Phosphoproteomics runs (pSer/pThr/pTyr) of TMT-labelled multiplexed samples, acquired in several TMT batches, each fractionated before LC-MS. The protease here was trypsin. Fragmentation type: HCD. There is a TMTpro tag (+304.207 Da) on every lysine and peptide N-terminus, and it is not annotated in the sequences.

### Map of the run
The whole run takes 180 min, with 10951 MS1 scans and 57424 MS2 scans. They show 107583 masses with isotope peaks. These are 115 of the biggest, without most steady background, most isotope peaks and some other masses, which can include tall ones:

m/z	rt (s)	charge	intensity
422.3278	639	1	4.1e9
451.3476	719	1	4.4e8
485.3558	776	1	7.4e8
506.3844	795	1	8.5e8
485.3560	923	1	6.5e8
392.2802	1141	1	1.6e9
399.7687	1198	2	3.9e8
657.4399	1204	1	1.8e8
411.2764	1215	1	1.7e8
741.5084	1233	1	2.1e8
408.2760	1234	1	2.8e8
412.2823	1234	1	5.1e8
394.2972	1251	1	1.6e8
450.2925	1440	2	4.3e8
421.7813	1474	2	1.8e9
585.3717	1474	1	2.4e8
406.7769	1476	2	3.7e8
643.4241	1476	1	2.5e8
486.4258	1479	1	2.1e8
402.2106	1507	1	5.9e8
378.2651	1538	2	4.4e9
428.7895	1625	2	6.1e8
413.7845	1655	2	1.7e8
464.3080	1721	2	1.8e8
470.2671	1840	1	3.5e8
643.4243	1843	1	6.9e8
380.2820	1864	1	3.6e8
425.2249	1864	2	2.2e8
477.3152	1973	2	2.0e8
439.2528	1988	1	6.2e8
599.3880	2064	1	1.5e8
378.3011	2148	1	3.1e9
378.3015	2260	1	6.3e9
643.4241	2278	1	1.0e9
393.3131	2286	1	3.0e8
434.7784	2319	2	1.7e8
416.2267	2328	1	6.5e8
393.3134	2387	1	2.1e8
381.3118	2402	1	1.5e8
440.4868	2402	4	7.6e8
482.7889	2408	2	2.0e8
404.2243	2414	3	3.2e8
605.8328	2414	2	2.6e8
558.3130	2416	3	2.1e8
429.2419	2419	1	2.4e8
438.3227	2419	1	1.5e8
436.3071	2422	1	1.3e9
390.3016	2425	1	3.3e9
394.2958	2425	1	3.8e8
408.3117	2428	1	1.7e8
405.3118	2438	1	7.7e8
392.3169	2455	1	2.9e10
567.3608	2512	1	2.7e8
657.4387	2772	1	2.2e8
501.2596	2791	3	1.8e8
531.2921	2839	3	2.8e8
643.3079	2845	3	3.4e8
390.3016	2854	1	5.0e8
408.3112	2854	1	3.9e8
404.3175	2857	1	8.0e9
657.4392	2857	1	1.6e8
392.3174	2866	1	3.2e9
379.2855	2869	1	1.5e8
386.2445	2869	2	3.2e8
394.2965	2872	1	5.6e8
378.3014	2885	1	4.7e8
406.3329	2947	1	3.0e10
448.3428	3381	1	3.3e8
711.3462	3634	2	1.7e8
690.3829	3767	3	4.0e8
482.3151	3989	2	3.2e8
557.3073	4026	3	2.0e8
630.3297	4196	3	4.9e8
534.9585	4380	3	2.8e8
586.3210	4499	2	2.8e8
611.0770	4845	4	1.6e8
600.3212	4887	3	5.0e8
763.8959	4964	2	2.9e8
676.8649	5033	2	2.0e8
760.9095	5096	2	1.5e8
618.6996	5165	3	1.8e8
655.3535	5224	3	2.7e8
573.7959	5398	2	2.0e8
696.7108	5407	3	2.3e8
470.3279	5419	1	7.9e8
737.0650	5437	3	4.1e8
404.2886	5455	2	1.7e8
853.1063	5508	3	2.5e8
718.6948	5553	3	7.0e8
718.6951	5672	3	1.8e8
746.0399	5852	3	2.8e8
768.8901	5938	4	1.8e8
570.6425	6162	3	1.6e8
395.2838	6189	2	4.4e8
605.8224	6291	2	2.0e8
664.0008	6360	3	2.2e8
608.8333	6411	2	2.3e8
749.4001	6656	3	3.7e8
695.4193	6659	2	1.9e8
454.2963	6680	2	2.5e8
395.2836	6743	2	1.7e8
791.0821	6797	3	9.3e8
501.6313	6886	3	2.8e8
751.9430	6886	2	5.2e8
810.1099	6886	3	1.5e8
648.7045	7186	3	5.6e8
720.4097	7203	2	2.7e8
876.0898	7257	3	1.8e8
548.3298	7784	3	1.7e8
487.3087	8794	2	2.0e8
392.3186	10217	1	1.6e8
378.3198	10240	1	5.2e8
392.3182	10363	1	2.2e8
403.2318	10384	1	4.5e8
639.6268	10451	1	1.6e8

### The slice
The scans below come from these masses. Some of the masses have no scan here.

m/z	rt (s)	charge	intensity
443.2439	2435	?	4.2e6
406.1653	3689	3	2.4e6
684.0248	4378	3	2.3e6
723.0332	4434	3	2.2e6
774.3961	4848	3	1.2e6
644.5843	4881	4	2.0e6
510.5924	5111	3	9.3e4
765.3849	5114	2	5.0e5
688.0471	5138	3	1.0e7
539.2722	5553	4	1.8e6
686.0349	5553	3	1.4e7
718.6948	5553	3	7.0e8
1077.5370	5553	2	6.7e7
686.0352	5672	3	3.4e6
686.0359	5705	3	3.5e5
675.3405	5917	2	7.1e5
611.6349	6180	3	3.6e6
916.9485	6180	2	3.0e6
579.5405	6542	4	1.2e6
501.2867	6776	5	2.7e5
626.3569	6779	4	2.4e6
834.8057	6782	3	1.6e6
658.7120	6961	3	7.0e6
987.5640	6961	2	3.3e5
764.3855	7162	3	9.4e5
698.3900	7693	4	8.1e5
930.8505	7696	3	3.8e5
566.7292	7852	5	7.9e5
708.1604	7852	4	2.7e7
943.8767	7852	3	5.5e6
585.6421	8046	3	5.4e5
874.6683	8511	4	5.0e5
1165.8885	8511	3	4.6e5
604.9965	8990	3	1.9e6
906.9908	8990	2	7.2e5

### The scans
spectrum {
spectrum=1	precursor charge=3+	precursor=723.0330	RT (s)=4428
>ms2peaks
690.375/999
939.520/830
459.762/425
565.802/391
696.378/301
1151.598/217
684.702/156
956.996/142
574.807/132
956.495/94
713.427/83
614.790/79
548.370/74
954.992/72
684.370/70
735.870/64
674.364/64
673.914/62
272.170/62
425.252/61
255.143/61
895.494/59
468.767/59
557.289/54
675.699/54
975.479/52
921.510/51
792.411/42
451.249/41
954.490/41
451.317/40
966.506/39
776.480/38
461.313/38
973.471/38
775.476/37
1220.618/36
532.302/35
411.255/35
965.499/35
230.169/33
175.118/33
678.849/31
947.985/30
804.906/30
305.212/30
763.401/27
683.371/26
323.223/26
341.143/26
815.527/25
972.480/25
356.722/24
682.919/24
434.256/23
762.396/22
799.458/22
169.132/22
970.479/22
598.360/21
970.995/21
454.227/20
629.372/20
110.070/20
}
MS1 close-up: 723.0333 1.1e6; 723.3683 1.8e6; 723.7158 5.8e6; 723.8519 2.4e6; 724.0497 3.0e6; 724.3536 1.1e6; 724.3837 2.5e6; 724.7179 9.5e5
Call: RPGPHS(+79.97)PDPENLLTPR 99%
Labelled peaks: y1 (175.118); y2 (272.170); y6 (713.427); y8 (939.520); y10 (1151.598); b1 (461.313); b4²⁺ (356.722); b5²⁺ (425.252); b8²⁺ (614.790); y2-NH3 (255.143); y8-H2O (921.510); y11-H3PO4 (1220.618); y15-H3PO4²⁺ (804.906); b3-NH3 (598.360); b6-H3PO4²⁺ (459.762); b8-H3PO4²⁺ (565.802); b10-H3PO4²⁺ (678.849); b11-H3PO4²⁺ (735.870); b12-H3PO4²⁺ (792.411); precursor-H3PO4³⁺ (690.375); int. PEN (341.143); int. PENL (454.227); immonium H (110.070); whole tag (305.212)

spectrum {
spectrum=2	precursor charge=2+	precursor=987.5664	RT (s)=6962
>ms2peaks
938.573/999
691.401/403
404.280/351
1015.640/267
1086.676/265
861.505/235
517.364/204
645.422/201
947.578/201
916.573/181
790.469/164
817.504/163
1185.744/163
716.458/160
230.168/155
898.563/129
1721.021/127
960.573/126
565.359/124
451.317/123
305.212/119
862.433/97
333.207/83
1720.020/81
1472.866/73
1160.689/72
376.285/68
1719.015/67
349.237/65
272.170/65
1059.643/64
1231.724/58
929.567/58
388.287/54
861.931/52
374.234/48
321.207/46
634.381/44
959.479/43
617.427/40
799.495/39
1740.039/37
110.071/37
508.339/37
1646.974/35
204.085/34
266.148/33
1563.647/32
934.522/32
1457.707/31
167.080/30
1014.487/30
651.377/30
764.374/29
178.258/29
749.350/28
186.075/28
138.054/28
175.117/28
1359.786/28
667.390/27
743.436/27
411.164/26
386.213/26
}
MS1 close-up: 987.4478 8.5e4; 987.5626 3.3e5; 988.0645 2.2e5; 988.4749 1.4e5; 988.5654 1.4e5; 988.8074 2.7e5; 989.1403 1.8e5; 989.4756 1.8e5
Call: VLQATVVAVGS(+79.97)GGK 99%
Labelled peaks: y1 (451.317); y2 (508.339); y3 (565.359); y7 (959.479); b1 (404.280); b2 (517.364); b3 (645.422); b4 (716.458); b5 (817.504); b6 (916.573); b7 (1015.640); b8 (1086.676); b9 (1185.744); y4-H3PO4 (634.381); y5-H3PO4 (691.401); y6-H3PO4 (790.469); y7-H3PO4 (861.505); y8-H3PO4 (960.573); y9-H3PO4 (1059.643); y10-H3PO4 (1160.689); y11-H3PO4 (1231.724); y12-H3PO4 (1359.786); y13-H3PO4 (1472.866); b5-H2O (799.495); b6-H2O (898.563); a1 (376.285); a3 (617.427); precursor-H3PO4²⁺ (938.573); whole tag (305.212)

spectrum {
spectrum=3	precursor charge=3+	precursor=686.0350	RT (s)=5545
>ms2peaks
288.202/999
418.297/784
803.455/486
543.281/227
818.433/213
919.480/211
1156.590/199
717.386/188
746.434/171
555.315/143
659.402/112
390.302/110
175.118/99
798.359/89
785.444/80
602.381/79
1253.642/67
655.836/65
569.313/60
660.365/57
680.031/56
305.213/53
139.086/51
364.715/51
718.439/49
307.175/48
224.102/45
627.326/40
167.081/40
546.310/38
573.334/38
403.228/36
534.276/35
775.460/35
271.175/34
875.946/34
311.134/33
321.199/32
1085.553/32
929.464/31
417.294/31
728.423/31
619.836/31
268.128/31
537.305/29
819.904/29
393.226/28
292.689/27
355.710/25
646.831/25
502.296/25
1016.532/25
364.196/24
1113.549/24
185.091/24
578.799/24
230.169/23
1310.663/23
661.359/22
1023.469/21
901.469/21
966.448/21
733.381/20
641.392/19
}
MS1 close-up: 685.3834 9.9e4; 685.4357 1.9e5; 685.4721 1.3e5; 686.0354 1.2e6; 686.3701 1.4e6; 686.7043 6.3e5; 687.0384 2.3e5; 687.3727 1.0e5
Call: LPSGSGPAS(-18.01)PTTGSAVDIR 90%
Labelled peaks: y1 (175.118); y2 (288.202); y3 (403.228); y4 (502.296); y5 (573.334); y6 (660.365); y7 (717.386); y8 (818.433); y9 (919.480); y10 (1016.532); y11 (1085.553); y11²⁺ (543.281); y12 (1156.590); y12²⁺ (578.799); y13 (1253.642); y13²⁺ (627.326); y14 (1310.663); y14²⁺ (655.836); y18²⁺ (819.904); b1 (418.297); b3 (602.381); b4 (659.402); b5 (746.434); b6 (803.455); y2-NH3 (271.175); y9-H2O (901.469); y11-H2O²⁺ (534.276); y14-H2O²⁺ (646.831); b4-H2O (641.392); b5-H2O (728.423); b6-H2O (785.444); a1 (390.302); a5 (718.439); a6 (775.460); precursor-H2O³⁺ (680.031); int. S(-18.01)P-CO (139.086); int. S(-18.01)P (167.081); int. PS (185.091); int. S(-18.01)PT (268.128); whole tag (305.213)

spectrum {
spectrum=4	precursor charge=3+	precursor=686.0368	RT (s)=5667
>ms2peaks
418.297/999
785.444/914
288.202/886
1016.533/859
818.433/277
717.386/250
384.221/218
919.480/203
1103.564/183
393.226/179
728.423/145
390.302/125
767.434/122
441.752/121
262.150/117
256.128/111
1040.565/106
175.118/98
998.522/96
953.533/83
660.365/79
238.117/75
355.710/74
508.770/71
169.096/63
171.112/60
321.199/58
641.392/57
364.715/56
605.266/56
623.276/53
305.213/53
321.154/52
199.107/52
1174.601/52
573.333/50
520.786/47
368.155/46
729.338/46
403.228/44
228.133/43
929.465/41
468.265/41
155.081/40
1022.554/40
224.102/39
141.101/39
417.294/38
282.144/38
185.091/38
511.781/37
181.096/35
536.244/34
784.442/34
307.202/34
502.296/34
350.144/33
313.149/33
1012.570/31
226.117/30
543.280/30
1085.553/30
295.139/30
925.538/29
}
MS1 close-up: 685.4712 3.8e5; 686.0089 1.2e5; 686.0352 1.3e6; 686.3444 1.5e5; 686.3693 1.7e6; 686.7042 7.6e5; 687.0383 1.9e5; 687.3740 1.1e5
Same precursor as scan 3, but 2 min later. A modification may sit on another residue here, which would move the fragments between the two sites. Recurring here: that scan's y3, y4, y5, y6, y7, y8, y9 and y10.
Call: LPS(-18.01)GSGPASPTTGSAVDIR 80%; LPSGS(-18.01)GPASPTTGSAVDIR 5%
The site of the modification is ambiguous.
Labelled peaks (first sequence): y1 (175.118); y2 (288.202); y3 (403.228); y4 (502.296); y5 (573.333); y6 (660.365); y7 (717.386); y8 (818.433); y9 (919.480); y10 (1016.533); y10²⁺ (508.770); y11 (1103.564); y12 (1174.601); b1 (418.297); b4 (641.392); b5 (728.423); b6 (785.444); b8 (953.533); b9 (1040.565); y10-H2O (998.522); y11-H2O (1085.553); y11-H2O²⁺ (543.280); b6-H2O (767.434); b9-H2O (1022.554); a1 (390.302); a8 (925.538); a9 (1012.570); int. PA-CO (141.101); int. GP (155.081); int. PA (169.096); int. AV (171.112); int. PT-H2O (181.096); int. SP (185.091); int. PT (199.107); int. PS(-18.01)G (224.102); int. GPA (226.117); int. PAS-H2O (238.117); int. PAS (256.128); int. SGPA (313.149); int. PS(-18.01)GSG (368.155); whole tag (305.213)

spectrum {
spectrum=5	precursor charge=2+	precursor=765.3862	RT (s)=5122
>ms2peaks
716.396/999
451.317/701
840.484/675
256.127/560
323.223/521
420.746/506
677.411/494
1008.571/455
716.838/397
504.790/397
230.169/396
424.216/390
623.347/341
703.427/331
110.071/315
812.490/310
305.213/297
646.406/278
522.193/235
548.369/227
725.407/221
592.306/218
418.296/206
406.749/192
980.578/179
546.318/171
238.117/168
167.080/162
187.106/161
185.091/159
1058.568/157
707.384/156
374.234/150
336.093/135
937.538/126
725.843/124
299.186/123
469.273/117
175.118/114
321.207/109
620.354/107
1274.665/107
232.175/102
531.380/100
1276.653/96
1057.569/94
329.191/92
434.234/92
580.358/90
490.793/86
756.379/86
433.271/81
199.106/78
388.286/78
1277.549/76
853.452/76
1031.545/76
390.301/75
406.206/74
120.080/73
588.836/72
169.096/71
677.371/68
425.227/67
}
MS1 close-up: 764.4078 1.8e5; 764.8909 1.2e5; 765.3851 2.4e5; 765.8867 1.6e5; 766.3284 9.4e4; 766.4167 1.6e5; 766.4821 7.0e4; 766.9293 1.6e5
Call: LLDGHPAPAS(+79.97)PA 99%
Labelled peaks: y2 (187.106); y5 (522.193); b1 (418.296); b2 (531.380); b3 (646.406); b4 (703.427); b5 (840.484); b6 (937.538); b6²⁺ (469.273); b7 (1008.571); b7²⁺ (504.790); b9²⁺ (588.836); y2-H2O (169.096); y3-H3PO4 (256.127); y3-H2O (336.093); y5-H3PO4 (424.216); y7-H3PO4 (592.306); b10-H3PO4²⁺ (623.347); a1 (390.301); a5 (812.490); a7 (980.578); precursor-H3PO4²⁺ (716.396); precursor-H2O²⁺ (756.379); immonium H (110.071); whole tag (305.213)

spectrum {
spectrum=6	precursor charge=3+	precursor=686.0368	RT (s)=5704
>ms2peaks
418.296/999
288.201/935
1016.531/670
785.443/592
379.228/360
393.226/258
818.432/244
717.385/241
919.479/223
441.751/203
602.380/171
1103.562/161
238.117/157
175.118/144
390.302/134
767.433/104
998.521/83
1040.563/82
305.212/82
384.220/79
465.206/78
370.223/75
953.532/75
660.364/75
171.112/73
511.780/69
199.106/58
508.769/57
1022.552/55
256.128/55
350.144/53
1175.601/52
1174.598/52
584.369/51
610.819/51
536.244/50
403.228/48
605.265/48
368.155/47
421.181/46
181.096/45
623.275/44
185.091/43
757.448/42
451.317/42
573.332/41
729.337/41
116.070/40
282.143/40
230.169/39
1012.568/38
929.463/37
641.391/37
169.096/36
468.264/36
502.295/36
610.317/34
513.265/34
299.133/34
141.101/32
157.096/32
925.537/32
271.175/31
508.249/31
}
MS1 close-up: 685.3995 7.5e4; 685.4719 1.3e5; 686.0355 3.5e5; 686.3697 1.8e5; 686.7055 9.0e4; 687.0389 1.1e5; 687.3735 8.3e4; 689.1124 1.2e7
The same precursor as scan 3, but 3 min later. A modification may sit on another residue here, which would move the fragments between the two sites. Shared peaks include scan 3's y3, y4, y5, y6, y7, y8, y9 and y10.
Call: LPSGS(-18.01)GPASPTTGSAVDIR 70%; LPS(-18.01)GSGPASPTTGSAVDIR 15%
The site of the modification is ambiguous.
Labelled peaks (first sequence): y1 (175.118); y2 (288.201); y3 (403.228); y4 (502.295); y5 (573.332); y6 (660.364); y7 (717.385); y8 (818.432); y9 (919.479); y10 (1016.531); y10²⁺ (508.769); y11 (1103.562); y12 (1174.598); b1 (418.296); b3 (602.380); b6 (785.443); b8 (953.532); b9 (1040.563); y2-NH3 (271.175); y10-H2O (998.521); b3-H2O (584.369); b4-H2O (641.391); b6-H2O (767.433); b9-H2O (1022.552); a1 (390.302); a6 (757.448); a8 (925.537); a9 (1012.568); int. PA-CO (141.101); int. PS-CO (157.096); int. PA (169.096); int. AV (171.112); int. PT-H2O (181.096); int. PS (185.091); int. PT (199.106); int. PAS-H2O (238.117); int. PAS (256.128); int. PSGS(-18.01)G (368.155); int. PSGS(-18.01)GP (465.206); whole tag (305.212); y12+i (1175.601)

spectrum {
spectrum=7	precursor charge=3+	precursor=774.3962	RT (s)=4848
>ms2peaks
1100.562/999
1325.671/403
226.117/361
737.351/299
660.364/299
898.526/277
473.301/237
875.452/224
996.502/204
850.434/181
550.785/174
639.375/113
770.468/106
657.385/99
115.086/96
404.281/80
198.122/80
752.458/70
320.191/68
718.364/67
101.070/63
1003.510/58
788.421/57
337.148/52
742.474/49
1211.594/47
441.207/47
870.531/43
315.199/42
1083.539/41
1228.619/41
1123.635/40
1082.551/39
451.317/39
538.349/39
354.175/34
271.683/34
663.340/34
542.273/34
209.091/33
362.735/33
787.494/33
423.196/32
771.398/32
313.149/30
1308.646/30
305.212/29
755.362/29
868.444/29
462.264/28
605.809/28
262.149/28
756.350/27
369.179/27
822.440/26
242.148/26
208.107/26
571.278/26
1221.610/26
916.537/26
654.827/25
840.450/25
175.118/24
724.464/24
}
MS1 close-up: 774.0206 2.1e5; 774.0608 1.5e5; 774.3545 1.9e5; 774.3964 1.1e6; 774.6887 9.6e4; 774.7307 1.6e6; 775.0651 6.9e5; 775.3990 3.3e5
Call: VS(+79.97)PSIQPQPQSQPTSLSR 99%
Labelled peaks: y1 (175.118); y2 (262.149); y4 (462.264); y6 (660.364); y7 (788.421); y8 (875.452); y9 (1003.510); y10 (1100.562); y10²⁺ (550.785); y11 (1228.619); y12 (1325.671); y12²⁺ (663.340); b1 (404.281); b2 (571.278); b4 (755.362); b5 (868.444); b6 (996.502); b8 (1221.610); y7-NH3 (771.398); y10-H2O (1082.551); y10-NH3 (1083.539); y10-NH3²⁺ (542.273); y11-NH3 (1211.594); y11-H2O²⁺ (605.809); y12-NH3 (1308.646); y12-NH3²⁺ (654.827); y13-H2O²⁺ (718.364); b2-H3PO4 (473.301); b4-H3PO4 (657.385); b4-H2O (737.351); b5-H3PO4 (770.468); b5-H2O (850.434); b6-H3PO4 (898.526); b8-H3PO4 (1123.635); a5 (840.450); int. QP-CO (198.122); int. QP (226.117); int. IQ (242.148); int. PQS (313.149); int. QPQ (354.175); int. QPQS (441.207); immonium Q (101.070); whole tag (305.212)

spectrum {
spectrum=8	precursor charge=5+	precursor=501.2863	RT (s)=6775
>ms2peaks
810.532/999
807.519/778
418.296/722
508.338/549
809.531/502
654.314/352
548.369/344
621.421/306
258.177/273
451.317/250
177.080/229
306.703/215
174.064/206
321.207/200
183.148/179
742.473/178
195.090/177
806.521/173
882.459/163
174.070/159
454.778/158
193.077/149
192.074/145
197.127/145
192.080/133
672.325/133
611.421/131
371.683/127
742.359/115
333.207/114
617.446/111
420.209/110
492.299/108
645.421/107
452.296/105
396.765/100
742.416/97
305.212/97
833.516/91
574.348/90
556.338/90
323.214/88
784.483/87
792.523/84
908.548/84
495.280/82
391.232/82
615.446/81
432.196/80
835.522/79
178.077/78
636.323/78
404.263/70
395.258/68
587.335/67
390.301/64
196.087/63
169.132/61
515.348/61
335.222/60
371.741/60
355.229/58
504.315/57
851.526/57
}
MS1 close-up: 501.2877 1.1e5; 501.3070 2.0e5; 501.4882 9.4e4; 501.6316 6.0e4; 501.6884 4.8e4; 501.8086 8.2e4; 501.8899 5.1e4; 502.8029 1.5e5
Call: LPPPVIPGGVPHQS(+79.97)PPPK 85%
Labelled peaks: y1 (451.317); y2 (548.369); y3 (645.421); y3²⁺ (323.214); y4 (742.473); y4²⁺ (371.741); y8²⁺ (636.323); b1 (418.296); b2 (515.348); y8-H3PO4²⁺ (587.335); y12-H3PO4²⁺ (742.416); a1 (390.301); whole tag (305.212)

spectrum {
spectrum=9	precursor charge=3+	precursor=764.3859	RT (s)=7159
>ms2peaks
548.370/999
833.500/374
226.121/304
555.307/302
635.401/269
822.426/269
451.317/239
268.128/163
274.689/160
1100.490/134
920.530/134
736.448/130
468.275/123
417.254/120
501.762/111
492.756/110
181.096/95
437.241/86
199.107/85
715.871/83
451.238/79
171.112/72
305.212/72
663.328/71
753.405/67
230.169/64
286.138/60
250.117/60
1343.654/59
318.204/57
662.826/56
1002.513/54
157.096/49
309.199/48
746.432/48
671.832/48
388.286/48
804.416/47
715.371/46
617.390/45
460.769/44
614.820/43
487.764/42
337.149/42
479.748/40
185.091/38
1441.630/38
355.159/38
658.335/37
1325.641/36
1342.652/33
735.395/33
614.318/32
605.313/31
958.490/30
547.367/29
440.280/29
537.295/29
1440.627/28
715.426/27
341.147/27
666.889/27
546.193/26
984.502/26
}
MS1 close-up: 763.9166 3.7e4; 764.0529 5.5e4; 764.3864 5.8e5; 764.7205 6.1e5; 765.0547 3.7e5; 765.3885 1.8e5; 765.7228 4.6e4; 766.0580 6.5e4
Call: VRRHS(+79.97)S(+79.97)PSSPTSPK 20%; VRRHSS(+79.97)PSS(+79.97)PTSPK 15%; VRRHSS(+79.97)PS(+79.97)SPTSPK 15%; VRRHS(+79.97)SPS(+79.97)SPTSPK 5%
The site of the modification is ambiguous.
Labelled peaks (first sequence): y1 (451.317); y2 (548.370); y2²⁺ (274.689); y3 (635.401); y3²⁺ (318.204); y4 (736.448); y5 (833.500); y5²⁺ (417.254); y6 (920.530); y6²⁺ (460.769); y3-H2O (617.390); y3-H2O²⁺ (309.199); b5-H2O²⁺ (501.762); b9-H2O (1440.627); b9-NH3 (1441.630); int. PS-CO (157.096); int. PT-CO (171.112); int. PT-H2O (181.096); int. PS (185.091); int. PT (199.107); int. SPT-H2O (268.128); int. SPT (286.138); whole tag (305.212)

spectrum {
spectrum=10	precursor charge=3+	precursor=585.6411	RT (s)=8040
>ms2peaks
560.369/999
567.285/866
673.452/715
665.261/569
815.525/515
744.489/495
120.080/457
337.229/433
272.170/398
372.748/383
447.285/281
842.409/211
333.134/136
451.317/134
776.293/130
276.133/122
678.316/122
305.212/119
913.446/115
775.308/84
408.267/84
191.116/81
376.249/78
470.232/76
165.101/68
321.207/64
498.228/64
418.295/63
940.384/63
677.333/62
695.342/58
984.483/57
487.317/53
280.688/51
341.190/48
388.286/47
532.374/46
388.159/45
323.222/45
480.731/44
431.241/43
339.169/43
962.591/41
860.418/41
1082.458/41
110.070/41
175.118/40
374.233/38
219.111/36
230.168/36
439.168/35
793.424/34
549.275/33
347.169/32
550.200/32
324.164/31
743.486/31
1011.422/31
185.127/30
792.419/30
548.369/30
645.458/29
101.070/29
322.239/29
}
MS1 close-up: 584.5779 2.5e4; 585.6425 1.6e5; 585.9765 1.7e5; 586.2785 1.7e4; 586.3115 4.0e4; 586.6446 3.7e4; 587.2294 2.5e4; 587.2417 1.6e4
Call: AALLAAFQPES(+79.97)PR 99%
Labelled peaks: y1 (175.118); y2 (272.170); y3 (439.168); y5 (665.261); y5²⁺ (333.134); y7 (940.384); y8 (1011.422); y9 (1082.458); b1 (376.249); b2 (447.285); b3 (560.369); b4 (673.452); b5 (744.489); b6 (815.525); b7 (962.591); y3-H3PO4 (341.190); y4-H3PO4 (470.232); y4-H2O (550.200); y5-H3PO4 (567.285); y6-H3PO4 (695.342); y6-H2O (775.308); y6-NH3 (776.293); y6-H2O²⁺ (388.159); y7-H3PO4 (842.409); y8-H3PO4 (913.446); y9-H3PO4 (984.483); a3 (532.374); a4 (645.458); int. AL (185.127); int. AF-CO (191.116); int. AF (219.111); int. FQ (276.133); int. AFQ (347.169); immonium Q (101.070); immonium F (120.080); whole tag (305.212)

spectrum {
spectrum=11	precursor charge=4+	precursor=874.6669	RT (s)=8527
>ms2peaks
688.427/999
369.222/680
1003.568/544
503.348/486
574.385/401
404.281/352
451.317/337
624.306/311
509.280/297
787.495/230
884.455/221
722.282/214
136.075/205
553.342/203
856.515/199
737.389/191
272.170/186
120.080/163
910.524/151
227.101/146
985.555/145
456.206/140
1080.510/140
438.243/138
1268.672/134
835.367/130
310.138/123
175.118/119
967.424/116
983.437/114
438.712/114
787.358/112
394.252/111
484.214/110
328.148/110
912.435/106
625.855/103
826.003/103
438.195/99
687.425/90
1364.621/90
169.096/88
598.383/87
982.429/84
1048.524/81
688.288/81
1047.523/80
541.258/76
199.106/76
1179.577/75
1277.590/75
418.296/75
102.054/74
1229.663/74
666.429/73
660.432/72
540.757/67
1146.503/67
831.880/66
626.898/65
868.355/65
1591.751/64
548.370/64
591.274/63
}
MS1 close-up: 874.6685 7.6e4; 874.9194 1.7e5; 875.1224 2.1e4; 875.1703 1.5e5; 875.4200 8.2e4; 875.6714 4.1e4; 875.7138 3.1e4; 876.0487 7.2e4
Call: VVANVSEPETQYSVLNSNDYFIDAS(+79.97)PPR 99%
Labelled peaks: y1 (175.118); y2 (272.170); y3 (369.222); y6 (722.282); y7 (835.367); y8 (982.429); b1 (404.281); b2 (503.348); b3 (574.385); b4 (688.427); b5 (787.495); b7 (1003.568); b9 (1229.663); y4-H3PO4 (438.243); y5-H3PO4 (509.280); y6-H3PO4 (624.306); y7-H3PO4 (737.389); y8-H3PO4 (884.455); y9-H3PO4 (1047.523); b6-H2O (856.515); b7-H2O (985.555); a4 (660.432); int. EP-CO (199.106); int. EP (227.101); int. PET-H2O (310.138); int. PET (328.148); int. PETQ (456.206); immonium E (102.054); immonium F (120.080); immonium Y (136.075); y9-H3PO4+i (1048.524)

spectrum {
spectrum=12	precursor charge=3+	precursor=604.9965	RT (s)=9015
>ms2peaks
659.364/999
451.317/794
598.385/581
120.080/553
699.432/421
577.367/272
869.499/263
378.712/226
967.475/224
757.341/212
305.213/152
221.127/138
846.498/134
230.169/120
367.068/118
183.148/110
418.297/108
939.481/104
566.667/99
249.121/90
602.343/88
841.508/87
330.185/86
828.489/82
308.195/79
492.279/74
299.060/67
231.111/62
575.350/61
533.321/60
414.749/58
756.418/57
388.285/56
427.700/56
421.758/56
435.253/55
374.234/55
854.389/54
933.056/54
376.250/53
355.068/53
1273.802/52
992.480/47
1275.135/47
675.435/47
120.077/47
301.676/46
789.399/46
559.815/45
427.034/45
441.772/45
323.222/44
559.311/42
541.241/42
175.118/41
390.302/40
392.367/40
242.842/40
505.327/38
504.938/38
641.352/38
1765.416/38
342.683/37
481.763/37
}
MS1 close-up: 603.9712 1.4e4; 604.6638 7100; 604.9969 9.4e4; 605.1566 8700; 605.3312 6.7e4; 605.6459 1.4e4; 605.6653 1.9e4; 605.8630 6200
Call: LDS(+79.97)GPLFTFK 99%
Labelled peaks: y1 (451.317); y2 (598.385); y3 (699.432); y4 (846.498); b1 (418.297); b2 (533.321); b4 (757.341); b5 (854.389); b6 (967.475); y4-H2O (828.489); y4-H2O²⁺ (414.749); b3-H3PO4 (602.343); b4-H3PO4 (659.364); b5-H3PO4 (756.418); b6-H3PO4 (869.499); a1 (390.302); a2 (505.327); a6 (939.481); int. FT-CO (221.127); int. FT-H2O (231.111); int. FT (249.121); immonium F (120.080); whole tag (305.213)

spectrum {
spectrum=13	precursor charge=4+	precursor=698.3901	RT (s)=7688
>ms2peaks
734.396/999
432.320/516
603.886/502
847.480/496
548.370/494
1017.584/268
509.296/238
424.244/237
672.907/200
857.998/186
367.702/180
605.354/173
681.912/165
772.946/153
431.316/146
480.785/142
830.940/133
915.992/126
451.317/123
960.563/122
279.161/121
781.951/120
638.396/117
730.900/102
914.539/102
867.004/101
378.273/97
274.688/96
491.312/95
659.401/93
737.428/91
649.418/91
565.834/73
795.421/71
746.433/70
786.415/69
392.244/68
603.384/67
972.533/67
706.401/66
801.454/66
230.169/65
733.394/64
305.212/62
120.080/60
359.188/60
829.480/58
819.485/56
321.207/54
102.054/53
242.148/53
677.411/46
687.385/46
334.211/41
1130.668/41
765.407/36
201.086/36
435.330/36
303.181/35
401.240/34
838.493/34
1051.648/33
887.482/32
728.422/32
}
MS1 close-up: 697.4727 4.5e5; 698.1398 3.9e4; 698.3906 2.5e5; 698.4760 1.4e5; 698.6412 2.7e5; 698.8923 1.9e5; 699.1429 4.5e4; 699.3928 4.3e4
Call: SVNEILGLAESS(+79.97)PKEPK 99%
Labelled peaks: y1 (451.317); y2 (548.370); y2²⁺ (274.688); y3 (677.411); y5²⁺ (603.886); y6²⁺ (687.385); y7²⁺ (730.900); y8²⁺ (795.421); y9²⁺ (830.940); y10²⁺ (887.482); y11²⁺ (915.992); y12²⁺ (972.533); b1 (392.244); b2 (491.312); b3 (605.354); b4 (734.396); b5 (847.480); b6 (960.563); b7 (1017.584); b8 (1130.668); y3-H2O (659.401); y6-H3PO4²⁺ (638.396); y7-H3PO4²⁺ (681.912); y8-H3PO4²⁺ (746.433); y8-H2O²⁺ (786.415); y9-H3PO4²⁺ (781.951); y10-H3PO4²⁺ (838.493); y11-H3PO4²⁺ (867.004); a4 (706.401); a5 (819.485); int. AE (201.086); int. GLA (242.148); immonium E (102.054); whole tag (305.212)

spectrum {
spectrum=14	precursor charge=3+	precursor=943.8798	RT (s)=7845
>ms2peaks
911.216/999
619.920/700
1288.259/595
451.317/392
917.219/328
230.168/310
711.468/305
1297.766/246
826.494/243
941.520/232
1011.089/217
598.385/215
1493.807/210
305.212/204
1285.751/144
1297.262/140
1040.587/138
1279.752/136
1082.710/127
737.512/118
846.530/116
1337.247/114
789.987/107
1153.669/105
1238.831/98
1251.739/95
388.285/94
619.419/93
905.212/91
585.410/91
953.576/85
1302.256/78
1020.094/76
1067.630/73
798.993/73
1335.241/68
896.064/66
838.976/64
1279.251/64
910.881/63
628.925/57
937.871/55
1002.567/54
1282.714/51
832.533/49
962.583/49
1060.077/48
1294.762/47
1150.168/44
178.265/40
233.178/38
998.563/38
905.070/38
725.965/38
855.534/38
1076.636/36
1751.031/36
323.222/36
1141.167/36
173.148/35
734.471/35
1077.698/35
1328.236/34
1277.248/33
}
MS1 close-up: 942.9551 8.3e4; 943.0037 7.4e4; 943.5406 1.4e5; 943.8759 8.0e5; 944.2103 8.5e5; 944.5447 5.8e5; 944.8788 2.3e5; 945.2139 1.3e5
Call: KKS(+79.97)PNELVDDLFK 99%
Labelled peaks: y1 (451.317); y2 (598.385); y3 (711.468); y4 (826.494); y5 (941.520); y6 (1040.587); y7 (1153.669); y8 (1282.714); y10 (1493.807); b1 (737.512); b2²⁺ (585.410); b6²⁺ (838.976); b9²⁺ (1002.567); b10²⁺ (1060.077); b3-H3PO4 (1238.831); b3-H3PO4²⁺ (619.920); b6-H3PO4²⁺ (789.987); b7-H3PO4²⁺ (846.530); b8-H3PO4²⁺ (896.064); b9-H3PO4²⁺ (953.576); b10-H3PO4²⁺ (1011.089); b11-H3PO4²⁺ (1067.630); b12-H3PO4²⁺ (1141.167); precursor-H3PO4³⁺ (911.216); precursor-H2O³⁺ (937.871); whole tag (305.212)

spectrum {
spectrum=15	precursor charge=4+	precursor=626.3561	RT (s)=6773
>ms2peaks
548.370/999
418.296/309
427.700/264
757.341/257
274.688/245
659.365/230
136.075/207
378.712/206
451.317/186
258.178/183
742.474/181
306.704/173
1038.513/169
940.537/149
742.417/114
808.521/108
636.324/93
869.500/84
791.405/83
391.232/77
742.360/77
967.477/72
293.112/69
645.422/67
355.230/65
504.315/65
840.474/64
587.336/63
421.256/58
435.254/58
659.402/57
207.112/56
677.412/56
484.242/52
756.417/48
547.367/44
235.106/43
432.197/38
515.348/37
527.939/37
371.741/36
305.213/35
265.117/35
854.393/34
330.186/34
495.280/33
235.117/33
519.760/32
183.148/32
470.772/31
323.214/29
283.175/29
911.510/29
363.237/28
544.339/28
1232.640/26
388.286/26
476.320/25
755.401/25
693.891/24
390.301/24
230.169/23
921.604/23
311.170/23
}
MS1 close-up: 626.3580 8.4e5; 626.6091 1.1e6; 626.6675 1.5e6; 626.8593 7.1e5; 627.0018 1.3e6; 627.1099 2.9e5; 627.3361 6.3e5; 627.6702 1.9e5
The same neutral mass as scan 8, at another charge and at about the same time. Shared peaks include scan 8's b2, y1, y2, y3, y3²⁺, y4, y4²⁺ and y8²⁺.
Call: LPPPVIPGGVPHQS(+79.97)PPPK 95%
Labelled peaks: y1 (451.317); y2 (548.370); y2²⁺ (274.688); y3 (645.422); y3²⁺ (323.214); y4 (742.474); y4²⁺ (371.741); y8²⁺ (636.324); y12²⁺ (791.405); y12³⁺ (527.939); b1 (418.296); b2 (515.348); b5 (808.521); b6 (921.604); y8-H3PO4²⁺ (587.336); y11-H3PO4²⁺ (693.891); y12-H3PO4²⁺ (742.417); a1 (390.301); int. PH (235.117); int. PGGV (311.170); int. PPPV (391.232); int. PPPVI (504.315); whole tag (305.213)

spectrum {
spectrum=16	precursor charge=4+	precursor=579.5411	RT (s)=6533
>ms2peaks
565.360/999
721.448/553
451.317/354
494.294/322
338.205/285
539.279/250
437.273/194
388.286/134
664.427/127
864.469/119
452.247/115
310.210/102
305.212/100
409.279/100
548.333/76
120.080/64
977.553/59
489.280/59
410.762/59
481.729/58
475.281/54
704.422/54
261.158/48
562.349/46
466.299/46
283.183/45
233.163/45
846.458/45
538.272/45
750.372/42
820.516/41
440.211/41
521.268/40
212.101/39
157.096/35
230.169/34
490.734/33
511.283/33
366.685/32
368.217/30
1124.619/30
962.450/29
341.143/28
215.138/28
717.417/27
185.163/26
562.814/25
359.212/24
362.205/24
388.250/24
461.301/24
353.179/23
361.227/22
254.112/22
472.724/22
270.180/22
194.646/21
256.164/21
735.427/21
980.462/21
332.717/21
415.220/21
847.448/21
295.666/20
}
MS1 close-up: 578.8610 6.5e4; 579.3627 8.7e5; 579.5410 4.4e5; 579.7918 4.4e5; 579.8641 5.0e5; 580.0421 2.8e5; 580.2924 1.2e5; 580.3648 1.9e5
Call: M(+15.99)SPNETLFLES(+79.97)TNK 80%; M(+15.99)SPNETLFLEST(+79.97)NK 15%
The site of the modification is ambiguous.
Labelled peaks (first sequence): y1 (451.317); y2 (565.360); y2²⁺ (283.183); y5 (962.450); y5²⁺ (481.729); y6²⁺ (538.272); b1 (452.247); b2 (539.279); b4 (750.372); b6 (980.462); y2-NH3 (548.333); y4-H3PO4 (735.427); y4-H3PO4²⁺ (368.217); y5-H3PO4 (864.469); y5-H2O²⁺ (472.724); y6-H3PO4 (977.553); y6-H3PO4²⁺ (489.280); y7-H3PO4 (1124.619); y7-H3PO4²⁺ (562.814); b2-CH4SO (475.281); b2-H2O (521.268); a2 (511.283); int. PN (212.101); int. TL (215.138); int. LF-CO (233.163); int. LF (261.158); int. PNE (341.143); int. TLF (362.205); immonium F (120.080); whole tag (305.212)

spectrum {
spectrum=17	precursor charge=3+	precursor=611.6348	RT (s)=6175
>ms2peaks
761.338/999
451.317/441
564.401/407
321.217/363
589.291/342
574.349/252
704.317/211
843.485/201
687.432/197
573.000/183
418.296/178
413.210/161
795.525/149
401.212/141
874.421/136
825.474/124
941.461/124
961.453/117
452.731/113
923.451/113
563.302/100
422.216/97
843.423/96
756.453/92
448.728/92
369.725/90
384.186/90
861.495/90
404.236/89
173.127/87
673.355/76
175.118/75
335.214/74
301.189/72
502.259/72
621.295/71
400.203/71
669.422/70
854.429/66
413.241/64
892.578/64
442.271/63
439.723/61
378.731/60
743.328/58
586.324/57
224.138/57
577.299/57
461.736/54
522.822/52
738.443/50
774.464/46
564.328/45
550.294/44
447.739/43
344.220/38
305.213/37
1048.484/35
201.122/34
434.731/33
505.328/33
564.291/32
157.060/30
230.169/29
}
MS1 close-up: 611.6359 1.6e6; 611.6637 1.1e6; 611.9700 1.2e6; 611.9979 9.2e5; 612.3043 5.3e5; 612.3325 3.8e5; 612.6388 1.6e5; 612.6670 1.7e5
Call: LSS(+79.97)LSSLGDSTPER 95%
Labelled peaks: y1 (175.118); y3 (401.212); y4 (502.259); y5 (589.291); y6 (704.317); y7 (761.338); y8 (874.421); y9 (961.453); y10 (1048.484); b1 (418.296); b2 (505.328); y3-NH3 (384.186); y7-H2O (743.328); b3-H3PO4 (574.349); b4-H3PO4 (687.432); b5-H3PO4 (774.464); b5-H2O (854.429); b6-H3PO4 (861.495); b6-H2O (941.461); int. LS-CO (173.127); int. LS (201.122); whole tag (305.213)

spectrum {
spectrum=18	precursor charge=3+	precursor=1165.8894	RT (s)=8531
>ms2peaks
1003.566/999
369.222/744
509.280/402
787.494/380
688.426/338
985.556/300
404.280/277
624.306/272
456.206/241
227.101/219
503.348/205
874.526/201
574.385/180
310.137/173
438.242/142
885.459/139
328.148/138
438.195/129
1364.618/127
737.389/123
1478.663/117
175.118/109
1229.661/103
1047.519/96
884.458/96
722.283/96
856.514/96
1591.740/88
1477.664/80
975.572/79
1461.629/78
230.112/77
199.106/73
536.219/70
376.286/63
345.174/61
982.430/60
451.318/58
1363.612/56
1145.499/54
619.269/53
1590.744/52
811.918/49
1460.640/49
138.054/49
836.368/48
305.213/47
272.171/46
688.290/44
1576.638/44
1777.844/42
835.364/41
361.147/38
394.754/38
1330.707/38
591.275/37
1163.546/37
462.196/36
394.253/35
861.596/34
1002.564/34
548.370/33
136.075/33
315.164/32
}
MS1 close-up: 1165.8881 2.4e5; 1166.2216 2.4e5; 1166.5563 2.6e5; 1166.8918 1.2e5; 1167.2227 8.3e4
Same neutral mass as scan 11, at another charge and at about the same time. The peaks in common include that scan's b7, b9, y1, y2, y3, y6, y7 and y8.
Call: VVANVSEPETQYSVLNSNDYFIDAS(+79.97)PPR 99%
Labelled peaks: y1 (175.118); y2 (272.171); y3 (369.222); y4 (536.219); y6 (722.283); y7 (835.364); y8 (982.430); y9 (1145.499); y25²⁺ (1461.629); b1 (404.280); b2 (503.348); b3 (574.385); b4 (688.426); b5 (787.494); b6 (874.526); b7 (1003.566); b9 (1229.661); b10 (1330.707); y4-H3PO4 (438.242); y5-H3PO4 (509.280); y6-H3PO4 (624.306); y7-H3PO4 (737.389); y8-H3PO4 (884.458); y9-H3PO4 (1047.519); y12-H3PO4 (1363.612); y13-H3PO4 (1477.664); y14-H3PO4 (1590.744); b6-H2O (856.514); b7-H2O (985.556); a1 (376.286); a7 (975.572); int. EP-CO (199.106); int. EP (227.101); int. TQ (230.112); int. PET-H2O (310.137); int. LNS (315.164); int. PET (328.148); int. PETQ (456.206); int. PETQY (619.269); immonium Y (136.075); whole tag (305.213); y13-H3PO4+i (1478.663); y14-H3PO4+i (1591.740)

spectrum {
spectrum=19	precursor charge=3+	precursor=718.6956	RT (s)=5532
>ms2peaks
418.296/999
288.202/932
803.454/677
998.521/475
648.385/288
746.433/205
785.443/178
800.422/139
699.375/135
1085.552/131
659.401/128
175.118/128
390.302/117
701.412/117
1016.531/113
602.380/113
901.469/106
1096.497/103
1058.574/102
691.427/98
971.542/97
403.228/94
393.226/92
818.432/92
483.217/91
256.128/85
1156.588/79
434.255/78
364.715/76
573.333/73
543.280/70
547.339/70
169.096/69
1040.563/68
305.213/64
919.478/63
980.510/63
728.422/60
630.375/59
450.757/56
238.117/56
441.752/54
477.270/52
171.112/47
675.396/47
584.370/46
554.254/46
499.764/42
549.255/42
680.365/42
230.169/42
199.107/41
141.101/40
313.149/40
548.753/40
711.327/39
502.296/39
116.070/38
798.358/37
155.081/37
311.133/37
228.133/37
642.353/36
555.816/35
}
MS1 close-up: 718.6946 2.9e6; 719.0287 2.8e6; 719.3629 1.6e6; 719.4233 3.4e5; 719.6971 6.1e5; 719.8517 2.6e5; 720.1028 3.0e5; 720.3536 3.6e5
Compared with scan 3, the neutral mass is about 97.98 Da heavier. Recurring here: scan 3's b4, b5, b6, y1, y2, y3, y4 and y5.
Call: LPSGSGPASPTTGS(+79.97)AVDIR 95%
Labelled peaks: y1 (175.118); y2 (288.202); y3 (403.228); y4 (502.296); y5 (573.333); y10 (1096.497); y10²⁺ (548.753); b1 (418.296); b3 (602.380); b4 (659.401); b5 (746.433); b6 (803.454); b8 (971.542); b9 (1058.574); y6-H3PO4 (642.353); y7-H3PO4 (699.375); y8-H3PO4 (800.422); y9-H3PO4 (901.469); y10-H3PO4 (998.521); y10-H3PO4²⁺ (499.764); y11-H3PO4 (1085.552); y11-H3PO4²⁺ (543.280); y12-H3PO4 (1156.588); b3-H2O (584.370); b5-H2O (728.422); b6-H2O (785.443); b9-H2O (1040.563); a1 (390.302); int. PA-CO (141.101); int. GP (155.081); int. PA (169.096); int. AV (171.112); int. PT (199.107); int. PAS-H2O (238.117); int. PAS (256.128); int. SGPA (313.149); int. PSGSGP (483.217); whole tag (305.213); y10²⁺+i (549.255)

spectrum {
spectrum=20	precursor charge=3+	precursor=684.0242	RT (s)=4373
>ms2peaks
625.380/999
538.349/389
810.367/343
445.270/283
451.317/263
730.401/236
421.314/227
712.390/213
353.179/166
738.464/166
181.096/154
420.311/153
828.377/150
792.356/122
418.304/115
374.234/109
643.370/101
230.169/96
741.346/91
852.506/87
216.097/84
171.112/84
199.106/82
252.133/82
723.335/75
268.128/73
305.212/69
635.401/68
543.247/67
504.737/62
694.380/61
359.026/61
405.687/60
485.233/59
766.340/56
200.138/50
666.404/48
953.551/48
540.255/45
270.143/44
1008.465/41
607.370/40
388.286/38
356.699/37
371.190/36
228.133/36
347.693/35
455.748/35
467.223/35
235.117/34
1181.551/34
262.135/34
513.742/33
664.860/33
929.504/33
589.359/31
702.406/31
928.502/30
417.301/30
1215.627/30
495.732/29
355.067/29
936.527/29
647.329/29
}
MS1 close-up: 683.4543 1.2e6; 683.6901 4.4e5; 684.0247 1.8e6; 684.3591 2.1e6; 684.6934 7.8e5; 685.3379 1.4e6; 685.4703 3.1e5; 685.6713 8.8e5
Call: S(+79.97)APTSPTATNISSK 98%
Labelled peaks: y1 (451.317); y2 (538.349); y3 (625.380); y4 (738.464); y5 (852.506); y6 (953.551); b2 (543.247); b4 (741.346); b5 (828.377); y3-H2O (607.370); y6-NH3 (936.527); b2-H3PO4 (445.270); b4-H3PO4 (643.370); b4-H2O (723.335); b5-H3PO4 (730.401); b5-H2O (810.367); b7-H3PO4 (928.502); b7-H2O (1008.465); int. PT-CO (171.112); int. PT-H2O (181.096); int. PT (199.106); int. NI-CO (200.138); int. TN (216.097); int. NI (228.133); int. APT-H2O (252.133); int. APT (270.143); int. PTAT (371.190); int. PTATN (485.233); whole tag (305.212); b7-H3PO4+i (929.504)

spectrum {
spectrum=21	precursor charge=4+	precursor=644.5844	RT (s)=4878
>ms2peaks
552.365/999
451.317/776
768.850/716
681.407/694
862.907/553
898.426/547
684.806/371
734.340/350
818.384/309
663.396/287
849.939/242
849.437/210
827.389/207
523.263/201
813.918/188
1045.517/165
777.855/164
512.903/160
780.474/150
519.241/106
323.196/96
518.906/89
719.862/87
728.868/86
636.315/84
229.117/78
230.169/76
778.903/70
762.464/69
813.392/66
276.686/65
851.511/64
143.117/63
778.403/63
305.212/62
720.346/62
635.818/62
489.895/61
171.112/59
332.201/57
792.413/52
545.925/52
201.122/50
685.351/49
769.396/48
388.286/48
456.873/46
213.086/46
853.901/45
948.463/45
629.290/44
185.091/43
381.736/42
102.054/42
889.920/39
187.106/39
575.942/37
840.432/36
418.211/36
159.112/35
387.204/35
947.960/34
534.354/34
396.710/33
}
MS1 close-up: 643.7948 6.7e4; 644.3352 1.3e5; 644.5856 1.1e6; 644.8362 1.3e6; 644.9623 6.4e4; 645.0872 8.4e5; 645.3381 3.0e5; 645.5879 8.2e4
Call: SEDRPSS(+79.97)PQVSVAAVETK 75%; SEDRPS(+79.97)SPQVSVAAVETK 20%
The site of the modification is ambiguous.
Labelled peaks (first sequence): y1 (451.317); y2 (552.365); y2²⁺ (276.686); y3 (681.407); y4 (780.474); y5 (851.511); b3 (636.315); b4 (792.413); b4²⁺ (396.710); b9²⁺ (684.806); b10²⁺ (734.340); b11²⁺ (777.855); b12²⁺ (827.389); b13²⁺ (862.907); b14²⁺ (898.426); b15²⁺ (947.960); y2-H2O (534.354); y3-H2O (663.396); y3-H2O²⁺ (332.201); y4-H2O (762.464); y4-H2O²⁺ (381.736); b7-H3PO4 (1045.517); b7-H3PO4²⁺ (523.263); b9-H3PO4²⁺ (635.818); b10-H3PO4²⁺ (685.351); b11-H3PO4²⁺ (728.868); b11-H2O²⁺ (768.850); b12-H3PO4²⁺ (778.403); b12-H2O²⁺ (818.384); b13-H3PO4²⁺ (813.918); b13-H2O²⁺ (853.901); b14-H3PO4²⁺ (849.437); b14-NH3²⁺ (889.920); int. VA-CO (143.117); int. VS-CO (159.112); int. VA (171.112); int. PS (185.091); int. VS (187.106); int. VE-CO (201.122); int. VE (229.117); immonium E (102.054); whole tag (305.212); b12-H3PO4²⁺+i (778.903); b14-H3PO4²⁺+i (849.939); b15²⁺+i (948.463)

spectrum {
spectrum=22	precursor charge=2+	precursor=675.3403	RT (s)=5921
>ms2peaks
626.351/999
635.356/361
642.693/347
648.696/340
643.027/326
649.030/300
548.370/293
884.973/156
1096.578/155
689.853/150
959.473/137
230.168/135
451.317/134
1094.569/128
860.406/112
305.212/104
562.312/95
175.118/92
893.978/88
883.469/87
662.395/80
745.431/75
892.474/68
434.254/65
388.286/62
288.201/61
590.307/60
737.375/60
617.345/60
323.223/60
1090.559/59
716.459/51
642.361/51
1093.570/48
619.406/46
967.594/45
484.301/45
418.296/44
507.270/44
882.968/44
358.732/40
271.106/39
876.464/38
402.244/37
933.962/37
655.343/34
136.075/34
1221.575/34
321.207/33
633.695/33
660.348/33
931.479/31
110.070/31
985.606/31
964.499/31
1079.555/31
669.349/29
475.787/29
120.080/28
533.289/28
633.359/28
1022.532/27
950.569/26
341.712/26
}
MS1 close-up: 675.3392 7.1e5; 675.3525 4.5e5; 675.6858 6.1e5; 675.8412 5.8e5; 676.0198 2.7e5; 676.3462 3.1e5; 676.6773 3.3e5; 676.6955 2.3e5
Call: SDT(+79.97)FINLR 90%
Labelled peaks: y1 (175.118); y2 (288.201); y3 (402.244); y5 (662.395); b2 (507.270); y6-H3PO4 (745.431); b3-H3PO4 (590.307); b4-H3PO4 (737.375); b6-H3PO4 (964.499); precursor-H3PO4²⁺ (626.351); immonium F (120.080); whole tag (305.212)

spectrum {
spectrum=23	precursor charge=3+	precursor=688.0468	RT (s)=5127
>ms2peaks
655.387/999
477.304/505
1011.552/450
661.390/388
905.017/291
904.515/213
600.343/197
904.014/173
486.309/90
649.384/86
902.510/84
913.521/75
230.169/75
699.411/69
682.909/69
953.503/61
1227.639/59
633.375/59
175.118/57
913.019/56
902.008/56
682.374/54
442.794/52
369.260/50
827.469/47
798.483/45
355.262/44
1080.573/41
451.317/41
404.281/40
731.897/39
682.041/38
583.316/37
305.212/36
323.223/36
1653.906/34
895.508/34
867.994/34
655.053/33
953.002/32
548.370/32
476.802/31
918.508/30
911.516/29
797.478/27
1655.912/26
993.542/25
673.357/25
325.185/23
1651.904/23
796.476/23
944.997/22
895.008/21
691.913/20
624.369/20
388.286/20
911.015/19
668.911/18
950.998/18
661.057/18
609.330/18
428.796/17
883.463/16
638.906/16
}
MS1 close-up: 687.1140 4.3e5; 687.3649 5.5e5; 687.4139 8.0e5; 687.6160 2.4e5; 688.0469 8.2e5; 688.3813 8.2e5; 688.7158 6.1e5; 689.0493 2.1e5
Call: KFS(+79.97)PSQVPVQTR 99%
Labelled peaks: y1 (175.118); y5 (600.343); y6 (699.411); y7 (827.469); y9 (1011.552); b1²⁺ (369.260); b2²⁺ (442.794); b7²⁺ (731.897); y5-NH3 (583.316); y9-H2O (993.542); y10-H3PO4 (1080.573); y11-H3PO4 (1227.639); b3-H3PO4²⁺ (477.304); b5-H2O²⁺ (609.330); b6-H3PO4²⁺ (633.375); b6-H2O²⁺ (673.357); b7-H3PO4²⁺ (682.909); precursor-H3PO4³⁺ (655.387); precursor-H2O³⁺ (682.041); int. QVP (325.185); whole tag (305.212); precursor-H2O³⁺+i (682.374)

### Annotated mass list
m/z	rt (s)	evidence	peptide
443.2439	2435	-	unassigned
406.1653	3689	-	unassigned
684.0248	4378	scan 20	S(+79.97)APTSPTATNISSK
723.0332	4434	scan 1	RPGPHS(+79.97)PDPENLLTPR
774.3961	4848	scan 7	VS(+79.97)PSIQPQPQSQPTSLSR
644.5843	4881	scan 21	SEDRPSS(+79.97)PQVSVAAVETK (site uncertain)
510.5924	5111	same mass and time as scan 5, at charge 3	LLDGHPAPAS(+79.97)PA
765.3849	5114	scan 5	LLDGHPAPAS(+79.97)PA
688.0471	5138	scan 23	KFS(+79.97)PSQVPVQTR
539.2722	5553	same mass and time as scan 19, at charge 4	LPSGSGPASPTTGS(+79.97)AVDIR
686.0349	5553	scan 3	LPSGSGPAS(-18.01)PTTGSAVDIR
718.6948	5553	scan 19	LPSGSGPASPTTGS(+79.97)AVDIR
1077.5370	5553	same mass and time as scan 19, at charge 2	LPSGSGPASPTTGS(+79.97)AVDIR
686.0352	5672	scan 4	LPS(-18.01)GSGPASPTTGSAVDIR (site uncertain)
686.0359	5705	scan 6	LPSGS(-18.01)GPASPTTGSAVDIR (site uncertain)
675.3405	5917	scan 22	SDT(+79.97)FINLR
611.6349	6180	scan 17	LSS(+79.97)LSSLGDSTPER
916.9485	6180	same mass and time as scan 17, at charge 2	LSS(+79.97)LSSLGDSTPER
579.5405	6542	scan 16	M(+15.99)SPNETLFLES(+79.97)TNK (site uncertain)
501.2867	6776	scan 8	LPPPVIPGGVPHQS(+79.97)PPPK
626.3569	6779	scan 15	LPPPVIPGGVPHQS(+79.97)PPPK
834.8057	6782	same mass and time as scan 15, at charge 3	LPPPVIPGGVPHQS(+79.97)PPPK
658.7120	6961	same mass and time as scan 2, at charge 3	VLQATVVAVGS(+79.97)GGK
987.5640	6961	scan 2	VLQATVVAVGS(+79.97)GGK
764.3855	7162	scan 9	VRRHS(+79.97)S(+79.97)PSSPTSPK (only a guess)
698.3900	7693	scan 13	SVNEILGLAESS(+79.97)PKEPK
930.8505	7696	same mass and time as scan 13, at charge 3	SVNEILGLAESS(+79.97)PKEPK
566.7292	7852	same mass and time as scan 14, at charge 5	KKS(+79.97)PNELVDDLFK
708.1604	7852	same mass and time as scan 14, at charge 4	KKS(+79.97)PNELVDDLFK
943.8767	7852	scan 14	KKS(+79.97)PNELVDDLFK
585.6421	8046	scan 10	AALLAAFQPES(+79.97)PR
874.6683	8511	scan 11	VVANVSEPETQYSVLNSNDYFIDAS(+79.97)PPR
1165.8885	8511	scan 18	VVANVSEPETQYSVLNSNDYFIDAS(+79.97)PPR
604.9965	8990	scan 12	LDS(+79.97)GPLFTFK
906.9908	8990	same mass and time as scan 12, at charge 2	LDS(+79.97)GPLFTFK